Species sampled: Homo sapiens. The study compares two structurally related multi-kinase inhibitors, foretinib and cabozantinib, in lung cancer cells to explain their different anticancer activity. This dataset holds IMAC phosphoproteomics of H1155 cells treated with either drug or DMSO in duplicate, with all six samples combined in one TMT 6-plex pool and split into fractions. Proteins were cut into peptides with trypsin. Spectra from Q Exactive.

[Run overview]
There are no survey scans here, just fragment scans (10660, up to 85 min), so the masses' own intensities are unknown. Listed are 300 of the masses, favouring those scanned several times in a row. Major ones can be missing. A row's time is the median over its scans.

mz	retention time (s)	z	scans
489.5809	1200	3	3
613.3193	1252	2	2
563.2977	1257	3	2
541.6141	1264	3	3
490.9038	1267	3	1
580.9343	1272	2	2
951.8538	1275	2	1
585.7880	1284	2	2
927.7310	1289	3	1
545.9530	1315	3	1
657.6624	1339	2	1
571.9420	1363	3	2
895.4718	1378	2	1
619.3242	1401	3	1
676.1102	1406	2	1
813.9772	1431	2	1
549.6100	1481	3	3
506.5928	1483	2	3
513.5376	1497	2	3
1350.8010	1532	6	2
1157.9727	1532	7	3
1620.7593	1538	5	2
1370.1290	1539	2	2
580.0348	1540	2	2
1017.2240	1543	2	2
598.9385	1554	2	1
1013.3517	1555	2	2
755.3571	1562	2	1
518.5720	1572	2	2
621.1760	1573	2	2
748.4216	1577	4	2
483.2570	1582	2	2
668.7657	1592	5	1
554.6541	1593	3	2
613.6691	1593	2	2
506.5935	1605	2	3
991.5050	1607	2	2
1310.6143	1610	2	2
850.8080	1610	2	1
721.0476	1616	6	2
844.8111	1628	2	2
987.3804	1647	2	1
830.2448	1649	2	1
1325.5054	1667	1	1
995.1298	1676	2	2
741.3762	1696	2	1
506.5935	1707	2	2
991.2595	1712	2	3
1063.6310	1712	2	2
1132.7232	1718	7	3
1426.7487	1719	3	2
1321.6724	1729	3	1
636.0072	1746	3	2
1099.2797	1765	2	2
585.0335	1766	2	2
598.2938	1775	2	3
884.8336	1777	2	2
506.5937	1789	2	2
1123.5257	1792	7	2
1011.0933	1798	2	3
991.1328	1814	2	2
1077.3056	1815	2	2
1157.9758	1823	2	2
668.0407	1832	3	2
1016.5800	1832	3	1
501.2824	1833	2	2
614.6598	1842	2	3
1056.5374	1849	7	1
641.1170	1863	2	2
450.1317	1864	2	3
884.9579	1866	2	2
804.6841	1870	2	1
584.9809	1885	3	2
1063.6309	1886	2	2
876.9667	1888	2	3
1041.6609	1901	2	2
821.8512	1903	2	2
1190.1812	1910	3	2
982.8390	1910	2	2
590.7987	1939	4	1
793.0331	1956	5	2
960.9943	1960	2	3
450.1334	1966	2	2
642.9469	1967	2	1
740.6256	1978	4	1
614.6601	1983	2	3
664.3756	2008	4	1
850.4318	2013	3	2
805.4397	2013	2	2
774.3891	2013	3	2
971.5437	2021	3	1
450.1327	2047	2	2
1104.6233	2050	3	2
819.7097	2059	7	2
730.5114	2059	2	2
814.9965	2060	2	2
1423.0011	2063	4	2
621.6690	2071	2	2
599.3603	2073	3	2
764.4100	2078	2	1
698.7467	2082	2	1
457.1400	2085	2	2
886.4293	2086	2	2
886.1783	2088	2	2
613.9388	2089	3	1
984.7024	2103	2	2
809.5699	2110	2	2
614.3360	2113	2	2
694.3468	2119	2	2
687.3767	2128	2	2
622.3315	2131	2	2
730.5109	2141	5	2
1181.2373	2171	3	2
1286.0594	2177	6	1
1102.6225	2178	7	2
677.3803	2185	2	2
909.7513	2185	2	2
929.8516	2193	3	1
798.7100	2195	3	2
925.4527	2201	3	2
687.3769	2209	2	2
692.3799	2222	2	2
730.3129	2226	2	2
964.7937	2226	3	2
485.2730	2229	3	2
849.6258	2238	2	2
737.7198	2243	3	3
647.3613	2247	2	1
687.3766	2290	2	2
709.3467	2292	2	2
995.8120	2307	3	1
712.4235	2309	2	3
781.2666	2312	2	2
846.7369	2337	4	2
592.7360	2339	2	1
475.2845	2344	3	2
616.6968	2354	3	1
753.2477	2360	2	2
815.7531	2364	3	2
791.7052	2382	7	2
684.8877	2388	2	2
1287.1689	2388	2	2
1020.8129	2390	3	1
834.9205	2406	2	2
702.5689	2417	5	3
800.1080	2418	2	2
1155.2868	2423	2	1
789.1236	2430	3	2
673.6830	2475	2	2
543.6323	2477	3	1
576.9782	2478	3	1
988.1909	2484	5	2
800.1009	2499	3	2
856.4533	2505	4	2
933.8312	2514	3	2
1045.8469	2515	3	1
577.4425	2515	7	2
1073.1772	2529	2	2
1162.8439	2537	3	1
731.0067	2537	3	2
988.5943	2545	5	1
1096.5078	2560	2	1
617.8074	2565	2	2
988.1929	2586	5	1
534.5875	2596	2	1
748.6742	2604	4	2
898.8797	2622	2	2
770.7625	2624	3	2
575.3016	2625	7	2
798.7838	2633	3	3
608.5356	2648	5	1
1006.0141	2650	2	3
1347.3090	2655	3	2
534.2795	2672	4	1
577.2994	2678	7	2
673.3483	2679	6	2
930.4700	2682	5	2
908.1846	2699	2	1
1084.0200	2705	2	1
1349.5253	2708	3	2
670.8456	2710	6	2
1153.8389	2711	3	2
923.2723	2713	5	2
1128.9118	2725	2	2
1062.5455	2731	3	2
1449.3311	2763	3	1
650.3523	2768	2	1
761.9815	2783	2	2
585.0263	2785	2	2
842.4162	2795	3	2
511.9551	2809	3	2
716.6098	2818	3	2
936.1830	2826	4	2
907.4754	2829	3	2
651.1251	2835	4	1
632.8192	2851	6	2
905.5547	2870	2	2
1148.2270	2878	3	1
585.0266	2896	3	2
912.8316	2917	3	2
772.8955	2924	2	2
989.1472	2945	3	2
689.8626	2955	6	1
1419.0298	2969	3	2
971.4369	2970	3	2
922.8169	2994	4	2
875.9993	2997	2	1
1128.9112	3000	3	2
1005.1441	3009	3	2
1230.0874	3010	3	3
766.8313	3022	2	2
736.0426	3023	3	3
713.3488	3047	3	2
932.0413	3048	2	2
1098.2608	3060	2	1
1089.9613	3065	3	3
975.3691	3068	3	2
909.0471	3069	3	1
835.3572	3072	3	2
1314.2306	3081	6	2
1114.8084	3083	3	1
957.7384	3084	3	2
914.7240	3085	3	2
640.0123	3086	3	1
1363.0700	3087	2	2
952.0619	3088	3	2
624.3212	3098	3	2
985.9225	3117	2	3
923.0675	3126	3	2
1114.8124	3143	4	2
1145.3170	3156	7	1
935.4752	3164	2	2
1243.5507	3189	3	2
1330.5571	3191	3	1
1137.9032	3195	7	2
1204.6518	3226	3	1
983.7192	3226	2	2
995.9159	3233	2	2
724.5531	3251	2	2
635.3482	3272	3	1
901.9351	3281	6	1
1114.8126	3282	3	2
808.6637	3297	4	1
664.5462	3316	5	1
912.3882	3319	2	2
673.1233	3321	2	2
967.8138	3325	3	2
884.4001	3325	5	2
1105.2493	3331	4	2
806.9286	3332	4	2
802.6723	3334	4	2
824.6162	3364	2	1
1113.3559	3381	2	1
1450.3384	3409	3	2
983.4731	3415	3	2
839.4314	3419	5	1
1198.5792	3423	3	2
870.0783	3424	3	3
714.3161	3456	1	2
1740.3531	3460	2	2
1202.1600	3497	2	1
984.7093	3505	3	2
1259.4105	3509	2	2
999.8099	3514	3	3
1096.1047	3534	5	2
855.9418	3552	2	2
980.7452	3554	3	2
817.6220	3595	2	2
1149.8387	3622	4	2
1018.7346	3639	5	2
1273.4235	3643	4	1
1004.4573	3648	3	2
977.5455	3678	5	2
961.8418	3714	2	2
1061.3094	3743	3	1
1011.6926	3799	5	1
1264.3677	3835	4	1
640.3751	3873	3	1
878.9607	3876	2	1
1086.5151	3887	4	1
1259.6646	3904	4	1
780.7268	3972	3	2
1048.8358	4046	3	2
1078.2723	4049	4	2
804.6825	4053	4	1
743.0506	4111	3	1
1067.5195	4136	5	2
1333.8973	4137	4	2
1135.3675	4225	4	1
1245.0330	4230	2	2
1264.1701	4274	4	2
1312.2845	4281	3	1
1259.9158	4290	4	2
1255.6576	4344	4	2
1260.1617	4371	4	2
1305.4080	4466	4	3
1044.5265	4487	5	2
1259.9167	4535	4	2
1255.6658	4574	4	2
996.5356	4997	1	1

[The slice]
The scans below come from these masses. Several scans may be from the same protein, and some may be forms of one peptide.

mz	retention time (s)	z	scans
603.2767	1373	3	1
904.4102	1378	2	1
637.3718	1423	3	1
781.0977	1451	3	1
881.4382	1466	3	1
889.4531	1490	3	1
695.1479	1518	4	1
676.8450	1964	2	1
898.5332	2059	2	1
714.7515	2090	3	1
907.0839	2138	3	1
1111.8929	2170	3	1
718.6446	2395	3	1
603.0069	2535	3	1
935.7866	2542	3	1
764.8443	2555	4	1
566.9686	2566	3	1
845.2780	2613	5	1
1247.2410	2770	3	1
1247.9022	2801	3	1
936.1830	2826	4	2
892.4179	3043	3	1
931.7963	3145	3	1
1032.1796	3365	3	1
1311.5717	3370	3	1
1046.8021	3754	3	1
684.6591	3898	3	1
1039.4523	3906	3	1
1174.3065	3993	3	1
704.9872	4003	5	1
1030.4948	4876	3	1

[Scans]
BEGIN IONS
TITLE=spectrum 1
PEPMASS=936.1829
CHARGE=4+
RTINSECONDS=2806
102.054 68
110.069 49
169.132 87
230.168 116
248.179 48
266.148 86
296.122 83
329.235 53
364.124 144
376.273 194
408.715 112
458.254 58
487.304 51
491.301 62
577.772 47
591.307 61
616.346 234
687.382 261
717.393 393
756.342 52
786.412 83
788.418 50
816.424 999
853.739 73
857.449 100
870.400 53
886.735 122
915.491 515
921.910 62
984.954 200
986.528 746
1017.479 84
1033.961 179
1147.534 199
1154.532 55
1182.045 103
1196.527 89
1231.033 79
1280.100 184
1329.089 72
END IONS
Annotated peaks:
| m/z | ion |
|---|---|
| 376.273 | y1 |
| 491.301 | y2 |
| 717.393 | y4 |
| 329.235 | b1 |
| 487.304 | b3 |
| 616.346 | b4 |
| 687.382 | b5 |
| 816.424 | b6 |
| 915.491 | b7 |
| 986.528 | b8 |
| 786.412 | y5-H3PO4 |
| 857.449 | y6-H3PO4 |
| 364.124 | PVS[+79.9663] internal |
| 102.054 | imm(E) |
| 110.069 | imm(H) |
| 230.168 | tag ion |
First choice: [+229.1629]-VSAEAEVAPVS[+79.9663]PEVTQEVVEEHC[+58.0055]AS[+79.9663]PEDK[+229.1629] [0.80]; or [+229.1629]-VSAEAEVAPVSPEVT[+79.9663]QEVVEEHC[+58.0055]AS[+79.9663]PEDK[+229.1629] [0.05]
Too few site-determining ions to place the modification firmly.

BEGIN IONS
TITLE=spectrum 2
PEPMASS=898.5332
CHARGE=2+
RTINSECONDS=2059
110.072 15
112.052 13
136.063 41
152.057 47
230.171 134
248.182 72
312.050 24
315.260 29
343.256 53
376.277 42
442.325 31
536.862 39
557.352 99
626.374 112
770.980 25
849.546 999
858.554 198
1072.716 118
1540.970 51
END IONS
Annotated peaks:
| m/z | ion |
|---|---|
| 376.277 | y1 |
| 1072.716 | y5 |
| 536.862 | y5 2+ |
| 343.256 | b1 |
| 442.325 | b2 |
| 557.352 | b3 |
| 626.374 | b4-H3PO4 |
| 315.260 | a1 |
| 849.546 | precursor-H3PO4 2+ |
| 230.171 | tag ion |
First choice: [TMT6plex]-IVDS[Phospho]PEK[TMT6plex]LK[TMT6plex] [0.99]

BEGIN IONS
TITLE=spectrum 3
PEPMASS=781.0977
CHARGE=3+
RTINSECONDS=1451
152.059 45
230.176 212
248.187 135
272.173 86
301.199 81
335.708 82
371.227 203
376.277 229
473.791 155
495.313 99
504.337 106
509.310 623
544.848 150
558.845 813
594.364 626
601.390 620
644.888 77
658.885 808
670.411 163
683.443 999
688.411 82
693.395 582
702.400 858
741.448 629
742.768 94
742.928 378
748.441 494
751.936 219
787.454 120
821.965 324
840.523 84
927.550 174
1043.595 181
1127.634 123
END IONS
Annotated peaks:
| m/z | ion |
|---|---|
| 376.277 | y1 |
| 504.337 | y2 |
| 601.390 | y3 |
| 301.199 | y3 2+ |
| 473.791 | b5 2+ |
| 509.310 | b6 2+ |
| 558.845 | b7 2+ |
| 594.364 | b8 2+ |
| 658.885 | b9 2+ |
| 702.400 | b10 2+ |
| 751.936 | b11 2+ |
| 787.454 | b12 2+ |
| 670.411 | y4-H3PO4 |
| 335.708 | y4-H3PO4 2+ |
| 741.448 | y5-H3PO4 |
| 371.227 | y5-H3PO4 2+ |
| 840.523 | y6-H3PO4 |
| 927.550 | y7-H3PO4 |
| 1127.634 | y9-H3PO4 |
| 693.395 | b10-H2O 2+ |
| 742.928 | b11-H2O 2+ |
| 821.965 | b13-H3PO4 2+ |
| 748.441 | precursor-H3PO4 3+ |
First choice: [TMT6plex]-K[TMT6plex]NGSTAVAESVAS[Phospho]PQK[TMT6plex] [0.99]

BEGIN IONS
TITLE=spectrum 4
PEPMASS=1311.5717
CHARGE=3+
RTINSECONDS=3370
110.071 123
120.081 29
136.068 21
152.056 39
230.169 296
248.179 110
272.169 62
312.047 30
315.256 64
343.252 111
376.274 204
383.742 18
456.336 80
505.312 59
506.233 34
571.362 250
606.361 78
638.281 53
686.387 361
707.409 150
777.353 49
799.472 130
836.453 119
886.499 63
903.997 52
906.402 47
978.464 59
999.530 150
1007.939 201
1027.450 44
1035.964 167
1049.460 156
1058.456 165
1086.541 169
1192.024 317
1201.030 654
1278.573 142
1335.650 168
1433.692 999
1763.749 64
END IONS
Annotated peaks:
| m/z | ion |
|---|---|
| 376.274 | y1 |
| 505.312 | y2 |
| 606.361 | y3 |
| 707.409 | y4 |
| 836.453 | y5 |
| 1086.541 | y7 |
| 1433.692 | y10 |
| 343.252 | b1 |
| 456.336 | b2 |
| 571.362 | b3 |
| 686.387 | b4 |
| 799.472 | b5 |
| 886.499 | b6 |
| 1335.650 | b10 |
| 1007.939 | b17-H3PO4 2+ |
| 1058.456 | b18-H3PO4 2+ |
| 1201.030 | b21-H3PO4 2+ |
| 315.256 | a1 |
| 1278.573 | precursor-H3PO4 3+ |
| 110.071 | imm(H) |
| 230.169 | tag ion |
First choice: [TMT6plex]-LLDDISNGYDDS[Phospho]EDGGHTLGDPSYSYETTEK[TMT6plex] selected as M+1 [0.95]; or [TMT6plex]-LLDDISNGYDDSEDGGHT[Phospho]LGDPSYSYETTEK[TMT6plex] selected as M+1 [0.05]
Too few site-determining ions to place the modification firmly.

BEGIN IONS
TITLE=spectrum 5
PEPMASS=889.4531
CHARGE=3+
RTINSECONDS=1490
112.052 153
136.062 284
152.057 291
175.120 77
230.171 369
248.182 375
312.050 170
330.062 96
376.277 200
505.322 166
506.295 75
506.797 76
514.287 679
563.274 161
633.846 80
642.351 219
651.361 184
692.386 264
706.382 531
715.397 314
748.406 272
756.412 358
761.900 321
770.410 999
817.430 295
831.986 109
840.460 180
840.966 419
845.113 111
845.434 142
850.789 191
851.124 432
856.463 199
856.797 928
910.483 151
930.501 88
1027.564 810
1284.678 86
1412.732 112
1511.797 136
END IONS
Annotated peaks:
| m/z | ion |
|---|---|
| 376.277 | y1 |
| 505.322 | y2 |
| 748.406 | y5 |
| 563.274 | y8 2+ |
| 506.295 | b7 2+ |
| 642.351 | b10 2+ |
| 706.382 | b11 2+ |
| 770.410 | b12 2+ |
| 817.430 | y6-H3PO4 |
| 1027.564 | y8-H3PO4 |
| 514.287 | y8-H3PO4 2+ |
| 761.900 | b12-NH3 2+ |
| 230.171 | tag ion |
| 506.797 | b7 2+ isotope |
First choice: [TMT6plex]-ARQPLSEASNQQPLS[Phospho]GGEEK[TMT6plex] selected as M+2 [0.90]

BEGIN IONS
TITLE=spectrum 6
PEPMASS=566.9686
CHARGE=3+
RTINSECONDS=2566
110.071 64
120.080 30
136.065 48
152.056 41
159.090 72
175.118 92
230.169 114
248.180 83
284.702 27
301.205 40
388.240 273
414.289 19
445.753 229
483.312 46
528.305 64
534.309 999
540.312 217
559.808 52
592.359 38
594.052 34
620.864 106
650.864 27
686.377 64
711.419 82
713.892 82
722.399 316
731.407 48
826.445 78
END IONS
Annotated peaks:
| m/z | ion |
|---|---|
| 175.118 | y1 |
| 388.240 | y4 2+ |
| 445.753 | y5 2+ |
| 559.808 | y7 2+ |
| 301.205 | b1 |
| 414.289 | b2 |
| 650.864 | y9-H3PO4 2+ |
| 483.312 | b3-H3PO4 |
| 711.419 | b5-H3PO4 |
| 826.445 | b6-H3PO4 |
| 592.359 | b7-H3PO4 2+ |
| 620.864 | b8-H3PO4 2+ |
| 534.309 | precursor-H3PO4 3+ |
| 159.090 | imm(W) |
| 230.169 | tag ion |
First choice: [TMT6plex]-ALS[Phospho]LDDK[TMT6plex]GWR [0.99]

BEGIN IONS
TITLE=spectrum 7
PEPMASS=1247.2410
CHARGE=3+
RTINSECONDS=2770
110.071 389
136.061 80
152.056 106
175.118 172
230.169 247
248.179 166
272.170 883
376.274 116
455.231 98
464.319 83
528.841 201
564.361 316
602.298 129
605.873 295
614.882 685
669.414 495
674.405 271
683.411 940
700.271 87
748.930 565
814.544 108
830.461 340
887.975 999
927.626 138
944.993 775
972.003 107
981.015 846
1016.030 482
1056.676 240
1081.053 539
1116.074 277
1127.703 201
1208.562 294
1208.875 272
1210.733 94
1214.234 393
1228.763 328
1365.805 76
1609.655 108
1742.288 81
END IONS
Annotated peaks:
| m/z | ion |
|---|---|
| 175.118 | y1 |
| 272.170 | y2 |
| 700.271 | y5 |
| 814.544 | b3 |
| 927.626 | b4 |
| 464.319 | b4 2+ |
| 1056.676 | b5 |
| 528.841 | b5 2+ |
| 1127.703 | b6 |
| 564.361 | b6 2+ |
| 1228.763 | b7 |
| 614.882 | b7 2+ |
| 1365.805 | b8 |
| 683.411 | b8 2+ |
| 748.930 | b9 2+ |
| 830.461 | b10 2+ |
| 887.975 | b11 2+ |
| 944.993 | b12 2+ |
| 1016.030 | b14 2+ |
| 1116.074 | b16 2+ |
| 455.231 | y4-H3PO4 |
| 602.298 | y5-H3PO4 |
| 1609.655 | y14-H3PO4 |
| 1210.733 | b7-H2O |
| 605.873 | b7-H2O 2+ |
| 674.405 | b8-H2O 2+ |
| 972.003 | b13-NH3 2+ |
| 110.071 | imm(H) |
| 230.169 | tag ion |
First choice: [+229.1629]-K[+229.1629]NIIEATHMYDNAAEAC[+58.0055]STTEEVFNS[+79.9663]PR selected as M+2 [0.90]

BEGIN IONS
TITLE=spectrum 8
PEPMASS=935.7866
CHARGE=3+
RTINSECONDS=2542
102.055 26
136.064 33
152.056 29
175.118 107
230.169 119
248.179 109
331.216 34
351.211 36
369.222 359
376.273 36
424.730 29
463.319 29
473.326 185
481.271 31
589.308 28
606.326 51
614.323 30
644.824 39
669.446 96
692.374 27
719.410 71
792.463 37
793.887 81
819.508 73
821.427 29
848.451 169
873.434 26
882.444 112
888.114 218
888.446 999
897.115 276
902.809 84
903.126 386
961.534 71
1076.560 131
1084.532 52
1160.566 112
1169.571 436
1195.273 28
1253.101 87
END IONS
Annotated peaks:
| m/z | ion |
|---|---|
| 175.118 | y1 |
| 369.222 | y3 |
| 331.216 | b1 |
| 606.326 | b4 |
| 719.410 | b5 |
| 848.451 | b6 |
| 961.534 | b7 |
| 1076.560 | b8 |
| 1084.532 | b18 2+ |
| 351.211 | y3-H2O |
| 1169.571 | b20-H3PO4 2+ |
| 102.055 | imm(E) |
| 230.169 | tag ion |
First choice: [TMT6plex]-TSSTLEIDTEELTSTSSRTS[Phospho]PPR selected as M+1 [0.85]; or something else [0.15]

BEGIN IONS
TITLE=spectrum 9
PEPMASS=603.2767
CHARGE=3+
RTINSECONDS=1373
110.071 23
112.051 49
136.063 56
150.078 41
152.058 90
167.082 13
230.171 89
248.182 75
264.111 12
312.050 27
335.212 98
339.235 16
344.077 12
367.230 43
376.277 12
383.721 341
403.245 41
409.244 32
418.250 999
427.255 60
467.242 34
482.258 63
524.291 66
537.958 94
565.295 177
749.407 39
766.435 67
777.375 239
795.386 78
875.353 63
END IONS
Annotated peaks:
| m/z | ion |
|---|---|
| 335.212 | y6 2+ |
| 467.242 | y8 2+ |
| 367.230 | b1 |
| 482.258 | b2 |
| 875.353 | b5 |
| 418.250 | y8-H3PO4 2+ |
| 524.291 | y10-H3PO4 2+ |
| 565.295 | b3-H3PO4 |
| 777.375 | b5-H3PO4 |
| 339.235 | a1 |
| 110.071 | imm(H) |
| 230.171 | tag ion |
First choice: [TMT6plex]-HDT[Phospho]PDPS[Phospho]PLRGAR [0.90]

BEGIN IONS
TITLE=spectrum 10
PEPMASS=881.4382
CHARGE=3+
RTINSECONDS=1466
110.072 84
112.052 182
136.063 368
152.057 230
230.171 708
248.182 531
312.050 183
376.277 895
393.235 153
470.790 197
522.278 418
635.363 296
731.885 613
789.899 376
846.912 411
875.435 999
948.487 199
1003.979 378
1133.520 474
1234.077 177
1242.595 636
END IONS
Annotated peaks:
| m/z | ion |
|---|---|
| 376.277 | y1 |
| 470.790 | y5 2+ |
| 731.885 | y9 2+ |
| 846.912 | y11 2+ |
| 393.235 | b1 |
| 522.278 | b2 |
| 635.363 | b3 |
| 948.487 | b6 |
| 110.072 | imm(H) |
| 230.171 | tag ion |
First choice: [TMT6plex]-YELPTDDDTYEEHRRDK[TMT6plex] selected as M+2 [0.90]

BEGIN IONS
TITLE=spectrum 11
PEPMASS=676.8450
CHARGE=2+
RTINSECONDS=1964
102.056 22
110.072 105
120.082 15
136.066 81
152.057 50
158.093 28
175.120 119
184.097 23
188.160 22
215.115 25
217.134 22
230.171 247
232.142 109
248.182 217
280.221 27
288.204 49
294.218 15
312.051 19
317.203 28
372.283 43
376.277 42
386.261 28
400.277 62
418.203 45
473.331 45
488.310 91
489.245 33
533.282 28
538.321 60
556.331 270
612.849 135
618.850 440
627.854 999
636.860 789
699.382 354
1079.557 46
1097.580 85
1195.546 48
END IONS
Annotated peaks:
| m/z | ion |
|---|---|
| 175.120 | y1 |
| 232.142 | y2 |
| 418.203 | y4 |
| 489.245 | y5 |
| 699.382 | y7 |
| 400.277 | b2 |
| 158.093 | y1-NH3 |
| 215.115 | y2-NH3 |
| 556.331 | b4-H3PO4 |
| 372.283 | a2 |
| 627.854 | precursor-H3PO4 2+ |
| 102.056 | imm(E) |
| 230.171 | tag ion |
First choice: [TMT6plex]-GLSS[Phospho]PLAGEGR [0.90]; or [TMT6plex]-GLS[Phospho]SPLAGEGR [0.10]
Too few site-determining ions to place the modification firmly.

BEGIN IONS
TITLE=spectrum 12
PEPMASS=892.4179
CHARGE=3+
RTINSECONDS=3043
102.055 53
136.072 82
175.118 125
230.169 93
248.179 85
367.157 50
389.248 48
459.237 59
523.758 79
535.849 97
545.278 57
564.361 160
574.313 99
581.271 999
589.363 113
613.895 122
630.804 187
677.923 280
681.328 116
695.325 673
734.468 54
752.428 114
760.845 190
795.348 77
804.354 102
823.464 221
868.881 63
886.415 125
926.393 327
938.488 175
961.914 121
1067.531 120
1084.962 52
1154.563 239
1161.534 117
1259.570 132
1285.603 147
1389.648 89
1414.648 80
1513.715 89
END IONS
Annotated peaks:
| m/z | ion |
|---|---|
| 175.118 | y1 |
| 389.248 | y3 |
| 589.363 | y5 |
| 752.428 | y6 |
| 823.464 | y7 |
| 938.488 | y8 |
| 1067.531 | y9 |
| 1154.563 | y10 |
| 1285.603 | y11 |
| 1414.648 | y12 |
| 1513.715 | y13 |
| 886.415 | precursor-H2O 3+ |
| 102.055 | imm(E) |
| 230.169 | tag ion |
First choice: [+229.1629]-IRC[+58.0055]EEEDVEMSEDAYTVLTR [0.90]

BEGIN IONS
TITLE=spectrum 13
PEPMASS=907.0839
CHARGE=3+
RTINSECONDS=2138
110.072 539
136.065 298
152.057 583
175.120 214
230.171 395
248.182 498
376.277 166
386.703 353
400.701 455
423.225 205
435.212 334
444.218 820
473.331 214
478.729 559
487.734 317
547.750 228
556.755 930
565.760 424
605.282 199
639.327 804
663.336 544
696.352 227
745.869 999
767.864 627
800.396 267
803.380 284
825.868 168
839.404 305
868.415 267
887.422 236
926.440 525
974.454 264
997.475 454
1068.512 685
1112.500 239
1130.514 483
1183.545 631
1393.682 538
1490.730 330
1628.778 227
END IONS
Annotated peaks:
| m/z | ion |
|---|---|
| 175.120 | y1 |
| 639.327 | y5 |
| 839.404 | y7 |
| 926.440 | y8 |
| 997.475 | y9 |
| 1068.512 | y10 |
| 1183.545 | y11 |
| 1393.682 | y13 |
| 1490.730 | y14 |
| 745.869 | y14 2+ |
| 423.225 | PPID internal |
| 110.072 | imm(H) |
| 230.171 | tag ion |
First choice: [+229.1629]-T[+79.9663]ATC[+58.0055]HSSSSPPIDAASAEPYGFR [0.35]; or [+229.1629]-TATC[+58.0055]HS[+79.9663]SSSPPIDAASAEPYGFR [0.15]; or [+229.1629]-TAT[+79.9663]C[+58.0055]HSSSSPPIDAASAEPYGFR [0.15]; or [+229.1629]-TATC[+58.0055]HSSSS[+79.9663]PPIDAASAEPYGFR [0.15]; or something else [0.20]
Too few site-determining ions to place the modification firmly.

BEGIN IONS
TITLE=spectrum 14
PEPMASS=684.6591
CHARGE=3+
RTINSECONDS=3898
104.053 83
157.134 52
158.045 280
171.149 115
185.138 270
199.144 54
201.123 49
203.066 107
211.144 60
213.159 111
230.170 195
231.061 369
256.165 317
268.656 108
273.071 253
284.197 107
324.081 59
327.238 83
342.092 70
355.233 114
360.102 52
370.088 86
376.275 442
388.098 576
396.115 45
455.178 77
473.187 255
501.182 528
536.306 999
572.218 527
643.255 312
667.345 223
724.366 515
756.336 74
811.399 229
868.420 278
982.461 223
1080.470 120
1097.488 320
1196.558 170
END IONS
Annotated peaks:
| m/z | ion |
|---|---|
| 376.275 | y1 |
| 158.045 | b1 |
| 273.071 | b2 |
| 388.098 | b3 |
| 501.182 | b4 |
| 572.218 | b5 |
| 643.255 | b6 |
| 756.336 | b7 |
| 1080.470 | y8-H2O |
| 370.088 | b3-H2O |
| 360.102 | a3 |
| 473.187 | a4 |
| 256.165 | IAA internal |
| 284.197 | ALV internal |
| 355.233 | AALV internal |
| 104.053 | imm(M) |
| 230.170 | tag ion |
First choice: [+42.0106]-DDDIAALVVDNGSGMC[+58.0055]K[+229.1629] [0.90]

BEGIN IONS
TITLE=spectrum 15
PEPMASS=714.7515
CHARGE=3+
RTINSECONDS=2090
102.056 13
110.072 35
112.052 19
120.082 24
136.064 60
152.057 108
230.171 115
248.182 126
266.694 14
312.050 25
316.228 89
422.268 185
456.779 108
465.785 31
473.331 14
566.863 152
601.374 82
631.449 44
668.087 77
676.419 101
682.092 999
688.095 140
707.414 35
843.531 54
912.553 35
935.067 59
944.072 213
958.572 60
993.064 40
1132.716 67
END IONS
Annotated peaks:
| m/z | ion |
|---|---|
| 266.694 | y2 2+ |
| 631.449 | y3 |
| 316.228 | y3 2+ |
| 843.531 | y5 |
| 422.268 | y5 2+ |
| 1132.716 | b6 |
| 566.863 | b6 2+ |
| 912.553 | y6-H3PO4 |
| 456.779 | y6-H3PO4 2+ |
| 601.374 | b7-H3PO4 2+ |
| 707.414 | b9-H3PO4 2+ |
| 682.092 | precursor-H3PO4 3+ |
| 120.082 | imm(F) |
| 230.171 | tag ion |
First choice: [TMT6plex]-FALK[TMT6plex]VDS[Phospho]PDVK[TMT6plex]R [0.90]

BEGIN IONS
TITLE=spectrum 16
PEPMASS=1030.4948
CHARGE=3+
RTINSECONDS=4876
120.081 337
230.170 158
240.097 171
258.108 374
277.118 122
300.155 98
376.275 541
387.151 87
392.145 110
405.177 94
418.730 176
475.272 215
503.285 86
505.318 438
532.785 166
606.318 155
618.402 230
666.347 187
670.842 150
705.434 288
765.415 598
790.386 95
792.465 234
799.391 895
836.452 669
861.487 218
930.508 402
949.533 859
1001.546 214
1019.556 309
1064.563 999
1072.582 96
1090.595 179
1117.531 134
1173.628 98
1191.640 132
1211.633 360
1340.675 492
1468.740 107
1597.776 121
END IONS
Annotated peaks:
| m/z | ion |
|---|---|
| 376.275 | y1 |
| 505.318 | y2 |
| 618.402 | y3 |
| 705.434 | y4 |
| 792.465 | y5 |
| 1117.531 | y8 |
| 861.487 | y6-H3PO4 |
| 1019.556 | y8-H3PO4 |
| 1090.595 | y9-H3PO4 |
| 1191.640 | y10-H3PO4 |
| 300.155 | ALD internal |
| 387.151 | EQE internal |
| 392.145 | DFE internal |
| 405.177 | FEQ internal |
| 120.081 | imm(F) |
| 230.170 | tag ion |
First choice: [+229.1629]-LC[+58.0055]YVALDFEQEMATAASS[+79.9663]SSLEK[+229.1629] [0.80]; or something else [0.20]

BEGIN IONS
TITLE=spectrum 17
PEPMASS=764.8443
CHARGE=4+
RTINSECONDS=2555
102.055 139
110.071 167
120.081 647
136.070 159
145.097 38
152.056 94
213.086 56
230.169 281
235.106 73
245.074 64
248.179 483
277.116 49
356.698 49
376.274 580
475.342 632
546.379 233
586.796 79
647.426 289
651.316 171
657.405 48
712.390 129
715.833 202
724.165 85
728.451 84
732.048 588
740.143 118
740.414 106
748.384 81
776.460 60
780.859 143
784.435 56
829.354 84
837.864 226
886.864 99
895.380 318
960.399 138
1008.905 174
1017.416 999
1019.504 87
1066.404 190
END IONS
Annotated peaks:
| m/z | ion |
|---|---|
| 376.274 | y1 |
| 475.342 | y2 |
| 546.379 | y3 |
| 647.426 | y4 |
| 776.460 | y5 |
| 712.390 | b4 |
| 356.698 | b4 2+ |
| 829.354 | b11 2+ |
| 886.864 | b12 2+ |
| 1008.905 | b14 2+ |
| 1066.404 | b15 2+ |
| 586.796 | b8-H3PO4 2+ |
| 651.316 | b9-H3PO4 2+ |
| 715.833 | b10-H3PO4 2+ |
| 837.864 | b12-H3PO4 2+ |
| 895.380 | b13-H3PO4 2+ |
| 1017.416 | b15-H3PO4 2+ |
| 213.086 | PD internal |
| 245.074 | ED internal |
| 277.116 | FE internal |
| 102.055 | imm(E) |
| 120.081 | imm(F) |
| 230.169 | tag ion |
First choice: [TMT6plex]-NRPDYVS[Phospho]EEEEDDEDFETAVK[TMT6plex] selected as M+2 [0.99]

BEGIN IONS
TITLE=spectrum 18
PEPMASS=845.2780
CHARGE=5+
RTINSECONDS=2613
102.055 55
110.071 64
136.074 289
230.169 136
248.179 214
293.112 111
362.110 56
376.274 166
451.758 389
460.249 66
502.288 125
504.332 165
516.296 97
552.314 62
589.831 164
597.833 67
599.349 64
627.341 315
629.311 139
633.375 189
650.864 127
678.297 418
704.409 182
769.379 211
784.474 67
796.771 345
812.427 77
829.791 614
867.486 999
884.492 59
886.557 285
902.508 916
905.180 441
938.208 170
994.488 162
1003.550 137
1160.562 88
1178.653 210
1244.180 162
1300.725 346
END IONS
Annotated peaks:
| m/z | ion |
|---|---|
| 376.274 | y1 |
| 504.332 | y2 |
| 633.375 | y3 |
| 704.409 | y4 |
| 902.508 | y6 |
| 451.758 | y6 2+ |
| 1003.550 | y7 |
| 502.288 | y7 2+ |
| 867.486 | y13 2+ |
| 886.557 | b7 2+ |
| 796.771 | b13 3+ |
| 1244.180 | b14 2+ |
| 829.791 | b14 3+ |
| 1300.725 | b15 2+ |
| 905.180 | b16 3+ |
| 938.208 | b17 3+ |
| 884.492 | y6-H2O |
| 293.112 | YE internal |
| 102.055 | imm(E) |
| 136.074 | imm(Y) |
| 230.169 | tag ion |
First choice: [TMT6plex]-EK[TMT6plex]K[TMT6plex]K[TMT6plex]PEDSPSDDDVLIVYELTPTAEQK[TMT6plex] selected as M+2 [0.90]

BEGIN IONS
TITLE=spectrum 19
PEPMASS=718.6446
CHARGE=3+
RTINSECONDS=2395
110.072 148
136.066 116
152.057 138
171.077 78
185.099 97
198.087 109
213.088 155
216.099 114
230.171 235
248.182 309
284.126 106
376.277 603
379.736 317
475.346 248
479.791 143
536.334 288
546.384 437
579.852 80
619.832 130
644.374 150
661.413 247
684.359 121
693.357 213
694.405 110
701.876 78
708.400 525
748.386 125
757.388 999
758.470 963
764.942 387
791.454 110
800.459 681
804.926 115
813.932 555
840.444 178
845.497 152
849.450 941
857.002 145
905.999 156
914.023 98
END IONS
Annotated peaks:
| m/z | ion |
|---|---|
| 376.277 | y1 |
| 758.470 | y5 |
| 379.736 | y5 2+ |
| 845.497 | y6 |
| 230.171 | tag ion |
First choice: [+229.1629]-DVEPSC[+58.0055]S[+79.9663]GS[+79.9663]SLGPDK[+229.1629] [0.50]; or [+229.1629]-DVEPS[+79.9663]C[+58.0055]S[+79.9663]GSSLGPDK[+229.1629] [0.20]; or [+229.1629]-DVEPS[+79.9663]C[+58.0055]SGS[+79.9663]SLGPDK[+229.1629] [0.10]; or [+229.1629]-DVEPSC[+58.0055]S[+79.9663]GSS[+79.9663]LGPDK[+229.1629] [0.05]; or something else [0.15]
Too few site-determining ions to place the modification firmly.

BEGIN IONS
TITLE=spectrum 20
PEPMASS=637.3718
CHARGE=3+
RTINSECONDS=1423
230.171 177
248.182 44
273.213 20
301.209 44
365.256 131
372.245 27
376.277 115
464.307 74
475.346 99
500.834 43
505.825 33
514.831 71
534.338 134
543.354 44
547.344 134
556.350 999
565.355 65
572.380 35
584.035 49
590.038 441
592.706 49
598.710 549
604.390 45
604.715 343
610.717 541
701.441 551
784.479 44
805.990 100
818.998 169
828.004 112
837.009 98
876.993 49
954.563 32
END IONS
Annotated peaks:
| m/z | ion |
|---|---|
| 376.277 | y1 |
| 475.346 | y2 |
| 604.390 | y3 |
| 701.441 | y4 |
| 301.209 | b1 |
| 372.245 | b2 |
| 365.256 | b3 2+ |
| 464.307 | b5 2+ |
| 514.831 | b6 2+ |
| 784.479 | y5-H3PO4 |
| 505.825 | b6-H2O 2+ |
| 556.350 | b7-H3PO4 2+ |
| 273.213 | a1 |
| 604.715 | precursor-H3PO4 3+ |
| 230.171 | tag ion |
First choice: [TMT6plex]-AAK[TMT6plex]PTTT[Phospho]PEVK[TMT6plex] [0.85]; or [TMT6plex]-AAK[TMT6plex]PTT[Phospho]TPEVK[TMT6plex] [0.10]
Too few site-determining ions to place the modification firmly.

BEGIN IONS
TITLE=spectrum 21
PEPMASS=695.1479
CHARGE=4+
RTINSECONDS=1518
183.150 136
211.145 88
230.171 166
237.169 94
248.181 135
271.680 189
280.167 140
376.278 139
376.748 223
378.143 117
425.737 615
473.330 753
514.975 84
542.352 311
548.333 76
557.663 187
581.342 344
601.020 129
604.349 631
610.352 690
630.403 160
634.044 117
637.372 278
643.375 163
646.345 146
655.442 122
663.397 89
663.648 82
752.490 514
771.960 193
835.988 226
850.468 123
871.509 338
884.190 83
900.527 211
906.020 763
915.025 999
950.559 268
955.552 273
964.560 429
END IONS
Annotated peaks:
| m/z | ion |
|---|---|
| 376.278 | y1 |
| 473.330 | y2 |
| 237.169 | y2 2+ |
| 850.468 | y5 |
| 425.737 | y5 2+ |
| 630.403 | b5 2+ |
| 771.960 | b8 2+ |
| 514.975 | b8 3+ |
| 835.988 | b9 2+ |
| 557.663 | b9 3+ |
| 871.509 | b10 2+ |
| 581.342 | b10 3+ |
| 915.025 | b11 2+ |
| 610.352 | b11 3+ |
| 964.560 | b12 2+ |
| 643.375 | b12 3+ |
| 542.352 | y3-H3PO4 |
| 271.680 | y3-H3PO4 2+ |
| 655.442 | y4-H3PO4 |
| 752.490 | y5-H3PO4 |
| 376.748 | y5-H3PO4 2+ |
| 906.020 | b11-H2O 2+ |
| 955.552 | b12-H2O 2+ |
| 183.150 | PL-CO internal |
| 211.145 | PL internal |
| 378.143 | PLS[Phospho] internal |
| 230.171 | tag ion |
First choice: [TMT6plex]-GK[TMT6plex]EK[TMT6plex]EPGEQASVPLS[Phospho]PK[TMT6plex] [0.99]

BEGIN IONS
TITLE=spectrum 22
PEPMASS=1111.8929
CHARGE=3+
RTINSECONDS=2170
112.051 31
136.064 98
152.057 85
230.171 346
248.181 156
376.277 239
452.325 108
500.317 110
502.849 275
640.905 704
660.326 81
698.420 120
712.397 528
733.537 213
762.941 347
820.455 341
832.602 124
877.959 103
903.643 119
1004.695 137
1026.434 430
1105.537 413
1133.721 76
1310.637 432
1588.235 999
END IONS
Annotated peaks:
| m/z | ion |
|---|---|
| 376.277 | y1 |
| 733.537 | y2 |
| 832.602 | y3 |
| 903.643 | y4 |
| 452.325 | y4 2+ |
| 1004.695 | y5 |
| 502.849 | y5 2+ |
| 640.905 | y7 2+ |
| 698.420 | y8 2+ |
| 762.941 | y9 2+ |
| 820.455 | y10 2+ |
| 1310.637 | y18 2+ |
| 500.317 | b2 |
| 712.397 | b4 |
| 660.326 | b9 2+ |
| 1026.434 | b15 2+ |
| 230.171 | tag ion |
First choice: [TMT6plex]-NRPDYVSEEEEDDEDFETAVK[TMT6plex]K[TMT6plex] selected as M+2 [0.99]

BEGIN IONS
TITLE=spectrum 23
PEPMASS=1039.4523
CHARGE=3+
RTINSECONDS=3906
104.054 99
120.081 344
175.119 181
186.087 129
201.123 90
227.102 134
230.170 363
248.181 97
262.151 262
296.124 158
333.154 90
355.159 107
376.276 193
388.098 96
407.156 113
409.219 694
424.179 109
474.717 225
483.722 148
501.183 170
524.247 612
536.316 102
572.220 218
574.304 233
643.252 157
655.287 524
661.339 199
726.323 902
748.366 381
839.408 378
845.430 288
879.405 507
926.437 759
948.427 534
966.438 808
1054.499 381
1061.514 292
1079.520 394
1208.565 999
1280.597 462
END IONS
Annotated peaks:
| m/z | ion |
|---|---|
| 175.119 | y1 |
| 262.151 | y2 |
| 409.219 | y3 |
| 524.247 | y4 |
| 655.287 | y5 |
| 726.323 | y6 |
| 839.408 | y7 |
| 926.437 | y8 |
| 1054.499 | y9 |
| 1280.597 | y11 |
| 574.304 | b3 |
| 661.339 | b4 |
| 748.366 | b5 |
| 879.405 | b6 |
| 966.438 | b7 |
| 1079.520 | b8 |
| 1208.565 | b9 |
| 948.427 | b7-H2O |
| 1061.514 | b8-H2O |
| 186.087 | GQ internal |
| 201.123 | SI internal |
| 227.102 | PE internal |
| 333.154 | FGQ internal |
| 355.159 | PEQ internal |
| 104.054 | imm(M) |
| 120.081 | imm(F) |
| 230.170 | tag ion |
First choice: [TMT6plex]-SEQSSMSIEFGQES[Phospho]PEQSLAMDFSR [0.99]

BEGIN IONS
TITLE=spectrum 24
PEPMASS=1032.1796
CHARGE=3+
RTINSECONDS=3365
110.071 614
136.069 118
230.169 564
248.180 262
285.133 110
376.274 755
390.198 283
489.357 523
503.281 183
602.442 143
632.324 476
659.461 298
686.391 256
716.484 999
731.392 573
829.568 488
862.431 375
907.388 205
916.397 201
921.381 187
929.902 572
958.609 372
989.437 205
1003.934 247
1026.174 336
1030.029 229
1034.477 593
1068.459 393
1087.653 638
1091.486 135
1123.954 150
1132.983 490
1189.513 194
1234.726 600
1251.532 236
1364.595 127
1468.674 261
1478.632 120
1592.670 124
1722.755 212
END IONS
Annotated peaks:
| m/z | ion |
|---|---|
| 376.274 | y1 |
| 489.357 | y2 |
| 602.442 | y3 |
| 659.461 | y4 |
| 716.484 | y5 |
| 829.568 | y6 |
| 958.609 | y7 |
| 1087.653 | y8 |
| 1234.726 | y9 |
| 686.391 | y10 2+ |
| 285.133 | HF internal |
| 110.071 | imm(H) |
| 230.169 | tag ion |
First choice: [+229.1629]-C[+58.0055]IEVMGDGC[+58.0055]LNNEHFEELGGILK[+229.1629] [0.90]

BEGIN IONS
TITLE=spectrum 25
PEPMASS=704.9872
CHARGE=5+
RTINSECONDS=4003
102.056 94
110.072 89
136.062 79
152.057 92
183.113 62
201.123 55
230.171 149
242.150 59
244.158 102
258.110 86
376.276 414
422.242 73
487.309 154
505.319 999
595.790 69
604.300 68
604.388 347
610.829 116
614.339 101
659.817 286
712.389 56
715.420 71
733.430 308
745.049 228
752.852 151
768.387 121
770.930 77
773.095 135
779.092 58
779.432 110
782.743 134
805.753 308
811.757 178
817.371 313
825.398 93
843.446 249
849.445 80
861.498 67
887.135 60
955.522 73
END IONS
Annotated peaks:
| m/z | ion |
|---|---|
| 376.276 | y1 |
| 505.319 | y2 |
| 604.388 | y3 |
| 733.430 | y4 |
| 861.498 | y5 |
| 825.398 | b5 |
| 595.790 | b8 2+ |
| 659.817 | b9 2+ |
| 752.852 | b10 2+ |
| 817.371 | b11 2+ |
| 745.049 | b14 3+ |
| 782.743 | b15 3+ |
| 811.757 | b16 3+ |
| 849.445 | b17 3+ |
| 887.135 | b18 3+ |
| 487.309 | y2-H2O |
| 244.158 | y2-H2O 2+ |
| 715.420 | y4-H2O |
| 422.242 | y5-H2O 2+ |
| 614.339 | b4-H3PO4 |
| 955.522 | b7-H3PO4 |
| 610.829 | b9-H3PO4 2+ |
| 768.387 | b11-H3PO4 2+ |
| 183.113 | SL-H2O internal |
| 201.123 | SL internal |
| 242.150 | LQ internal |
| 258.110 | QE internal |
| 102.056 | imm(E) |
| 110.072 | imm(H) |
| 230.171 | tag ion |
First choice: [TMT6plex]-S[Phospho]DSLILDHQWELEK[TMT6plex]LSLLQEVEK[TMT6plex] selected as M+1 [0.50]; or [TMT6plex]-SDS[Phospho]LILDHQWELEK[TMT6plex]LSLLQEVEK[TMT6plex] selected as M+1 [0.45]
Too few site-determining ions to place the modification firmly.

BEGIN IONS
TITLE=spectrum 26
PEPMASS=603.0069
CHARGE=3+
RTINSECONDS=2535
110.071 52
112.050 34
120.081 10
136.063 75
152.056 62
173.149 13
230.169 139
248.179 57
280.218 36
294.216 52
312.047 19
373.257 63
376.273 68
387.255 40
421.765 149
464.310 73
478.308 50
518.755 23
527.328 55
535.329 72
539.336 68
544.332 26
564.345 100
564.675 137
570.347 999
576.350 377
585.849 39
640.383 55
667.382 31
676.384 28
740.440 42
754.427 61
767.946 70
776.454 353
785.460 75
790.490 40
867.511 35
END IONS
Annotated peaks:
| m/z | ion |
|---|---|
| 376.273 | y1 |
| 539.336 | y2 |
| 640.383 | y3 |
| 754.427 | y4 |
| 867.511 | y5 |
| 294.216 | b1 2+ |
| 387.255 | b2 2+ |
| 421.765 | b3-H3PO4 2+ |
| 478.308 | b4-H3PO4 2+ |
| 535.329 | b5-H3PO4 2+ |
| 585.849 | b6-H3PO4 2+ |
| 667.382 | b7-H3PO4 2+ |
| 570.347 | precursor-H3PO4 3+ |
| 230.169 | tag ion |
First choice: [TMT6plex]-K[TMT6plex]WS[Phospho]LNTYK[TMT6plex] [0.99]

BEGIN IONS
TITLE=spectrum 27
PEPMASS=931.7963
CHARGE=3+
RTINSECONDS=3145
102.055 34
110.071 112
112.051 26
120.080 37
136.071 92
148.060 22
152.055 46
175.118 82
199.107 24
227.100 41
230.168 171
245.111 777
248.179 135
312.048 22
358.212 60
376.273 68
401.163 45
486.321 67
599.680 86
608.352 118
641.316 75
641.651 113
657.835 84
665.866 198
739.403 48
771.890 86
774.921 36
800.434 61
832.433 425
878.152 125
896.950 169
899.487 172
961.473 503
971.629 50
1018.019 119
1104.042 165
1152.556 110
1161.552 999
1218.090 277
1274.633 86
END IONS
Annotated peaks:
| m/z | ion |
|---|---|
| 148.060 | y1 |
| 245.111 | y2 |
| 971.629 | b4 |
| 486.321 | b4 2+ |
| 608.352 | b6 2+ |
| 665.866 | b7 2+ |
| 739.403 | b8 2+ |
| 774.921 | b9 2+ |
| 832.433 | b10 2+ |
| 896.950 | b11 2+ |
| 961.473 | b12 2+ |
| 1018.019 | b13 2+ |
| 1104.042 | b15 2+ |
| 1161.552 | b16 2+ |
| 1218.090 | b17 2+ |
| 1274.633 | b18 2+ |
| 227.100 | y2-H2O |
| 1152.556 | b16-H2O 2+ |
| 401.163 | LGDD internal |
| 102.055 | imm(E) |
| 120.080 | imm(F) |
| 230.168 | tag ion |
First choice: [TMT6plex]-K[TMT6plex]RIDEDDFADEELGDDLLPE selected as M+1 [0.99]

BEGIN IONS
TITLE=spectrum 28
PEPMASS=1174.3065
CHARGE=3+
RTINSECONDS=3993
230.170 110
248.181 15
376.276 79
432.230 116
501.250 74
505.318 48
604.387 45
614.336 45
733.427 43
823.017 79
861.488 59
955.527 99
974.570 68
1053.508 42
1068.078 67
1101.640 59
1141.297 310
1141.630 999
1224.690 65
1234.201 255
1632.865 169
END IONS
Annotated peaks:
| m/z | ion |
|---|---|
| 376.276 | y1 |
| 505.318 | y2 |
| 604.387 | y3 |
| 733.427 | y4 |
| 861.488 | y5 |
| 974.570 | y6 |
| 823.017 | y10 2+ |
| 1101.640 | y14 2+ |
| 1234.201 | y16 2+ |
| 432.230 | b2 |
| 1053.508 | b7 |
| 501.250 | b3-H3PO4 |
| 614.336 | b4-H3PO4 |
| 955.527 | b7-H3PO4 |
| 1068.078 | b14-H3PO4 2+ |
| 1224.690 | b17-H3PO4 2+ |
| 230.170 | tag ion |
First choice: [TMT6plex]-SDS[Phospho]LILDHQWELEK[TMT6plex]LSLLQEVEK[TMT6plex] selected as M+1 [0.95]

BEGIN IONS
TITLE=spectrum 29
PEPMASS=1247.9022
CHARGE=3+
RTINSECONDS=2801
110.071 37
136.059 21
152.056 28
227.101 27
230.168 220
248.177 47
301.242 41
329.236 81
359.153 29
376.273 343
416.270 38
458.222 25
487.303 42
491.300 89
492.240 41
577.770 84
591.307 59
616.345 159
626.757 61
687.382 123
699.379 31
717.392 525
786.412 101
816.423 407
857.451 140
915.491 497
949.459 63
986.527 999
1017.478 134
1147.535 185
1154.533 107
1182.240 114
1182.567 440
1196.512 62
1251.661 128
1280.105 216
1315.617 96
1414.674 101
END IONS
Annotated peaks:
| m/z | ion |
|---|---|
| 376.273 | y1 |
| 491.300 | y2 |
| 717.392 | y4 |
| 329.236 | b1 |
| 416.270 | b2 |
| 487.303 | b3 |
| 616.345 | b4 |
| 687.382 | b5 |
| 816.423 | b6 |
| 915.491 | b7 |
| 986.527 | b8 |
| 699.379 | y4-H2O |
| 786.412 | y5-H3PO4 |
| 857.451 | y6-H3PO4 |
| 1251.661 | b11-H3PO4 |
| 301.242 | a1 |
| 227.101 | PE internal |
| 359.153 | TQE internal |
| 458.222 | EVTQ internal |
| 110.071 | imm(H) |
| 230.168 | tag ion |
First choice: [+229.1629]-VSAEAEVAPVS[+79.9663]PEVTQEVVEEHC[+58.0055]AS[+79.9663]PEDK[+229.1629] [0.85]; or something else [0.15]

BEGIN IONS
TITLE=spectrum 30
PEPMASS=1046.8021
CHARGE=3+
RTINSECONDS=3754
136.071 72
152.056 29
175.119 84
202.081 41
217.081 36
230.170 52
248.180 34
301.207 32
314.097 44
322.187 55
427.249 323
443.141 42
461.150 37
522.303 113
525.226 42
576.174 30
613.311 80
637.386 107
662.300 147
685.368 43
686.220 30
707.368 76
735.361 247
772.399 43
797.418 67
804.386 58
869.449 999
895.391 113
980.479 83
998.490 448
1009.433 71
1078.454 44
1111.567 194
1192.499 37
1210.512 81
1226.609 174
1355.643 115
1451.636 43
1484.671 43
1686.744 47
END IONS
Annotated peaks:
| m/z | ion |
|---|---|
| 175.119 | y1 |
| 322.187 | y2 |
| 522.303 | y4 |
| 685.368 | y5 |
| 772.399 | y6 |
| 869.449 | y7 |
| 998.490 | y8 |
| 1111.567 | y9 |
| 1226.609 | y10 |
| 1355.643 | y11 |
| 1686.744 | y14 |
| 301.207 | b1 |
| 525.226 | b3 |
| 735.361 | b5 |
| 980.479 | y8-H2O |
| 427.249 | b3-H3PO4 |
| 637.386 | b5-H3PO4 |
| 707.368 | a5 |
| 202.081 | NS internal |
| 217.081 | SE internal |
| 461.150 | DSEE internal |
| 230.170 | tag ion |
First choice: [+229.1629]-AGS[+79.9663]PLC[+58.0055]NSNLQDSEEDIEPSYSLFR [0.90]

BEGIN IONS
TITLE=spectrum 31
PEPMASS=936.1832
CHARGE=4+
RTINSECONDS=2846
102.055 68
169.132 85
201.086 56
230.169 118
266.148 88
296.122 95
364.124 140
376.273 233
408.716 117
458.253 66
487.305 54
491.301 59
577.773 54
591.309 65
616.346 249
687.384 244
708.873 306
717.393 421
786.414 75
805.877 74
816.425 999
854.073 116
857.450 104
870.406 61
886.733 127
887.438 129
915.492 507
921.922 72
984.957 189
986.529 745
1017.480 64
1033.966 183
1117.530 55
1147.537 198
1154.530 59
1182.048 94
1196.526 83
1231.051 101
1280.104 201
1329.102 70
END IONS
Same neutral mass as scan 29, in a different charge state. Recurring here: that scan's b4, b5, b6, b7, b8, y1, y2 and y4.
Annotated peaks:
| m/z | ion |
|---|---|
| 376.273 | y1 |
| 491.301 | y2 |
| 717.393 | y4 |
| 487.305 | b3 |
| 616.346 | b4 |
| 687.384 | b5 |
| 816.425 | b6 |
| 915.492 | b7 |
| 986.529 | b8 |
| 786.414 | y5-H3PO4 |
| 857.450 | y6-H3PO4 |
| 201.086 | AE internal |
| 364.124 | PVS[+79.9663] internal |
| 102.055 | imm(E) |
| 230.169 | tag ion |
First choice: [+229.1629]-VSAEAEVAPVS[+79.9663]PEVTQEVVEEHC[+58.0055]AS[+79.9663]PEDK[+229.1629] [0.80]; or [+229.1629]-VSAEAEVAPVSPEVT[+79.9663]QEVVEEHC[+58.0055]AS[+79.9663]PEDK[+229.1629] [0.05]
Too few site-determining ions to place the modification firmly.

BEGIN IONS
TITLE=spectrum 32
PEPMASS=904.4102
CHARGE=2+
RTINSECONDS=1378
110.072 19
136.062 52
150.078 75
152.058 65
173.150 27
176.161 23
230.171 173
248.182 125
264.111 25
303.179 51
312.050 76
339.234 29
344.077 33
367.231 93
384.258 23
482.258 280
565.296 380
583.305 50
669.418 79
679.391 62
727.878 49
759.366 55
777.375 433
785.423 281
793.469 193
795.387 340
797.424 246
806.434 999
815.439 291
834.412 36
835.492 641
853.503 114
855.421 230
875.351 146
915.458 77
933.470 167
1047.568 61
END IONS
Same neutral mass as scan 9, in a different charge state and at about the same time. Shared peaks include scan 9's b1, b2 and b5.
Annotated peaks:
| m/z | ion |
|---|---|
| 303.179 | y3 |
| 669.418 | y6 |
| 933.470 | y8 |
| 367.231 | b1 |
| 482.258 | b2 |
| 875.351 | b5 |
| 835.492 | y8-H3PO4 |
| 915.458 | y8-H2O |
| 1047.568 | y10-H3PO4 |
| 565.296 | b3-H3PO4 |
| 777.375 | b5-H3PO4 |
| 339.234 | a1 |
| 855.421 | precursor-H3PO4 2+ |
| 110.072 | imm(H) |
| 230.171 | tag ion |
First choice: [TMT6plex]-HDT[Phospho]PDPS[Phospho]PLRGAR [0.99]

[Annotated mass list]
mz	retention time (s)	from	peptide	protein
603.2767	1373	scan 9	[TMT6plex]-HDT[Phospho]PDPS[Phospho]PLRGAR	BUD13
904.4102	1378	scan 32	[TMT6plex]-HDT[Phospho]PDPS[Phospho]PLRGAR	BUD13
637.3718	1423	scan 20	[TMT6plex]-AAK[TMT6plex]PTTT[Phospho]PEVK[TMT6plex] (site uncertain)	MAP1B
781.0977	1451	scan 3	[TMT6plex]-K[TMT6plex]NGSTAVAESVAS[Phospho]PQK[TMT6plex]	TP53BP1
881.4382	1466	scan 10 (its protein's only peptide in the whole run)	[TMT6plex]-YELPTDDDTYEEHRRDK[TMT6plex] selected as M+2	RNF181 (rests on one peptide)
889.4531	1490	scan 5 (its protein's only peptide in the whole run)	[TMT6plex]-ARQPLSEASNQQPLS[Phospho]GGEEK[TMT6plex] selected as M+2	ANLN (rests on one peptide)
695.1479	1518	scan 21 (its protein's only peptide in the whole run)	[TMT6plex]-GK[TMT6plex]EK[TMT6plex]EPGEQASVPLS[Phospho]PK[TMT6plex]	HTT (rests on one peptide)
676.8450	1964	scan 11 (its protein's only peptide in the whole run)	[TMT6plex]-GLSS[Phospho]PLAGEGR (site uncertain)	SLC45A4 (rests on one peptide)
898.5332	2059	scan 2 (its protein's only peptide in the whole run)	[TMT6plex]-IVDS[Phospho]PEK[TMT6plex]LK[TMT6plex]	NUF2 (rests on one peptide)
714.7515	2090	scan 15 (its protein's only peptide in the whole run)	[TMT6plex]-FALK[TMT6plex]VDS[Phospho]PDVK[TMT6plex]R	HDGFL2 (rests on one peptide)
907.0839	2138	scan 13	[+229.1629]-T[+79.9663]ATC[+58.0055]HSSSSPPIDAASAEPYGFR (site uncertain)	MAP1B
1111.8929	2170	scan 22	[TMT6plex]-NRPDYVSEEEEDDEDFETAVK[TMT6plex]K[TMT6plex] selected as M+2	RANBP2
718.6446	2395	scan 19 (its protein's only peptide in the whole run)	[+229.1629]-DVEPSC[+58.0055]S[+79.9663]GS[+79.9663]SLGPDK[+229.1629] (site uncertain)	THAP4 (rests on one peptide)
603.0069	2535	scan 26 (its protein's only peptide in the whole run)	[TMT6plex]-K[TMT6plex]WS[Phospho]LNTYK[TMT6plex]	ARFIP1 (rests on one peptide)
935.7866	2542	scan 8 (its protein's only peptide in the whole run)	[TMT6plex]-TSSTLEIDTEELTSTSSRTS[Phospho]PPR selected as M+1	HECW2 (rests on one peptide)
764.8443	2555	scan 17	[TMT6plex]-NRPDYVS[Phospho]EEEEDDEDFETAVK[TMT6plex] selected as M+2	RANBP2
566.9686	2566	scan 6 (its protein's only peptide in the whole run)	[TMT6plex]-ALS[Phospho]LDDK[TMT6plex]GWR	INPP5E (rests on one peptide)
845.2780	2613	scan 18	[TMT6plex]-EK[TMT6plex]K[TMT6plex]K[TMT6plex]PEDSPSDDDVLIVYELTPTAEQK[TMT6plex] selected as M+2	RANBP2
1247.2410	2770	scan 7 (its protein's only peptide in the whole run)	[+229.1629]-K[+229.1629]NIIEATHMYDNAAEAC[+58.0055]STTEEVFNS[+79.9663]PR selected as M+2	ARHGAP35 (rests on one peptide)
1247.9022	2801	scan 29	[+229.1629]-VSAEAEVAPVS[+79.9663]PEVTQEVVEEHC[+58.0055]AS[+79.9663]PEDK[+229.1629]	MAP1B
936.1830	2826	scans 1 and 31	[+229.1629]-VSAEAEVAPVS[+79.9663]PEVTQEVVEEHC[+58.0055]AS[+79.9663]PEDK[+229.1629] (site uncertain)	MAP1B
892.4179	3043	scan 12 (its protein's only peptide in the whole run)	[+229.1629]-IRC[+58.0055]EEEDVEMSEDAYTVLTR	RUVBL2 (rests on one peptide)
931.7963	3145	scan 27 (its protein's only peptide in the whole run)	[TMT6plex]-K[TMT6plex]RIDEDDFADEELGDDLLPE selected as M+1	IFT88 (rests on one peptide)
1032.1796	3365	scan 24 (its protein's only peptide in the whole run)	[+229.1629]-C[+58.0055]IEVMGDGC[+58.0055]LNNEHFEELGGILK[+229.1629]	IPO5 (rests on one peptide)
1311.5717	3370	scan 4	[TMT6plex]-LLDDISNGYDDS[Phospho]EDGGHTLGDPSYSYETTEK[TMT6plex] selected as M+1 (site uncertain)	MAP1B
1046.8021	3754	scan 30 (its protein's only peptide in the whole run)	[+229.1629]-AGS[+79.9663]PLC[+58.0055]NSNLQDSEEDIEPSYSLFR	ARHGAP35 (rests on one peptide)
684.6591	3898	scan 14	[+42.0106]-DDDIAALVVDNGSGMC[+58.0055]K[+229.1629]	ACTB
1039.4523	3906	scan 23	[TMT6plex]-SEQSSMSIEFGQES[Phospho]PEQSLAMDFSR	MAP1B
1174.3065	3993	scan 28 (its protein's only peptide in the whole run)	[TMT6plex]-SDS[Phospho]LILDHQWELEK[TMT6plex]LSLLQEVEK[TMT6plex] selected as M+1	KIF1A (rests on one peptide)
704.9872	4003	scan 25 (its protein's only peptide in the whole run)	[TMT6plex]-S[Phospho]DSLILDHQWELEK[TMT6plex]LSLLQEVEK[TMT6plex] selected as M+1 (site uncertain)	KIF1A (rests on one peptide)
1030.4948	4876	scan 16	[+229.1629]-LC[+58.0055]YVALDFEQEMATAASS[+79.9663]SSLEK[+229.1629] (uncertain)	ACTB (or a close relative), if the peptide is right

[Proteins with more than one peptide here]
- Scans 1, 4, 13, 20, 23, 29 and 31: 5 peptides of Microtubule-associated protein 1B (MAP1B, P46821). These scans cover residues 1288-1316, 1640-1664, 1811-1833, 1983-2013 and 2299-2309 of its 2468 residues.
- Scans 7 and 30: 2 peptides of Rho GTPase-activating protein 35 (ARHGAP35, Q9NRY4). These scans cover residues 945-997 of its 1499 residues.
- Scans 17, 18 and 22: 3 peptides of E3 SUMO-protein ligase RanBP2 (RANBP2, P49792). These scans cover residues 2619-2645 and 2662-2683 of its 3224 residues.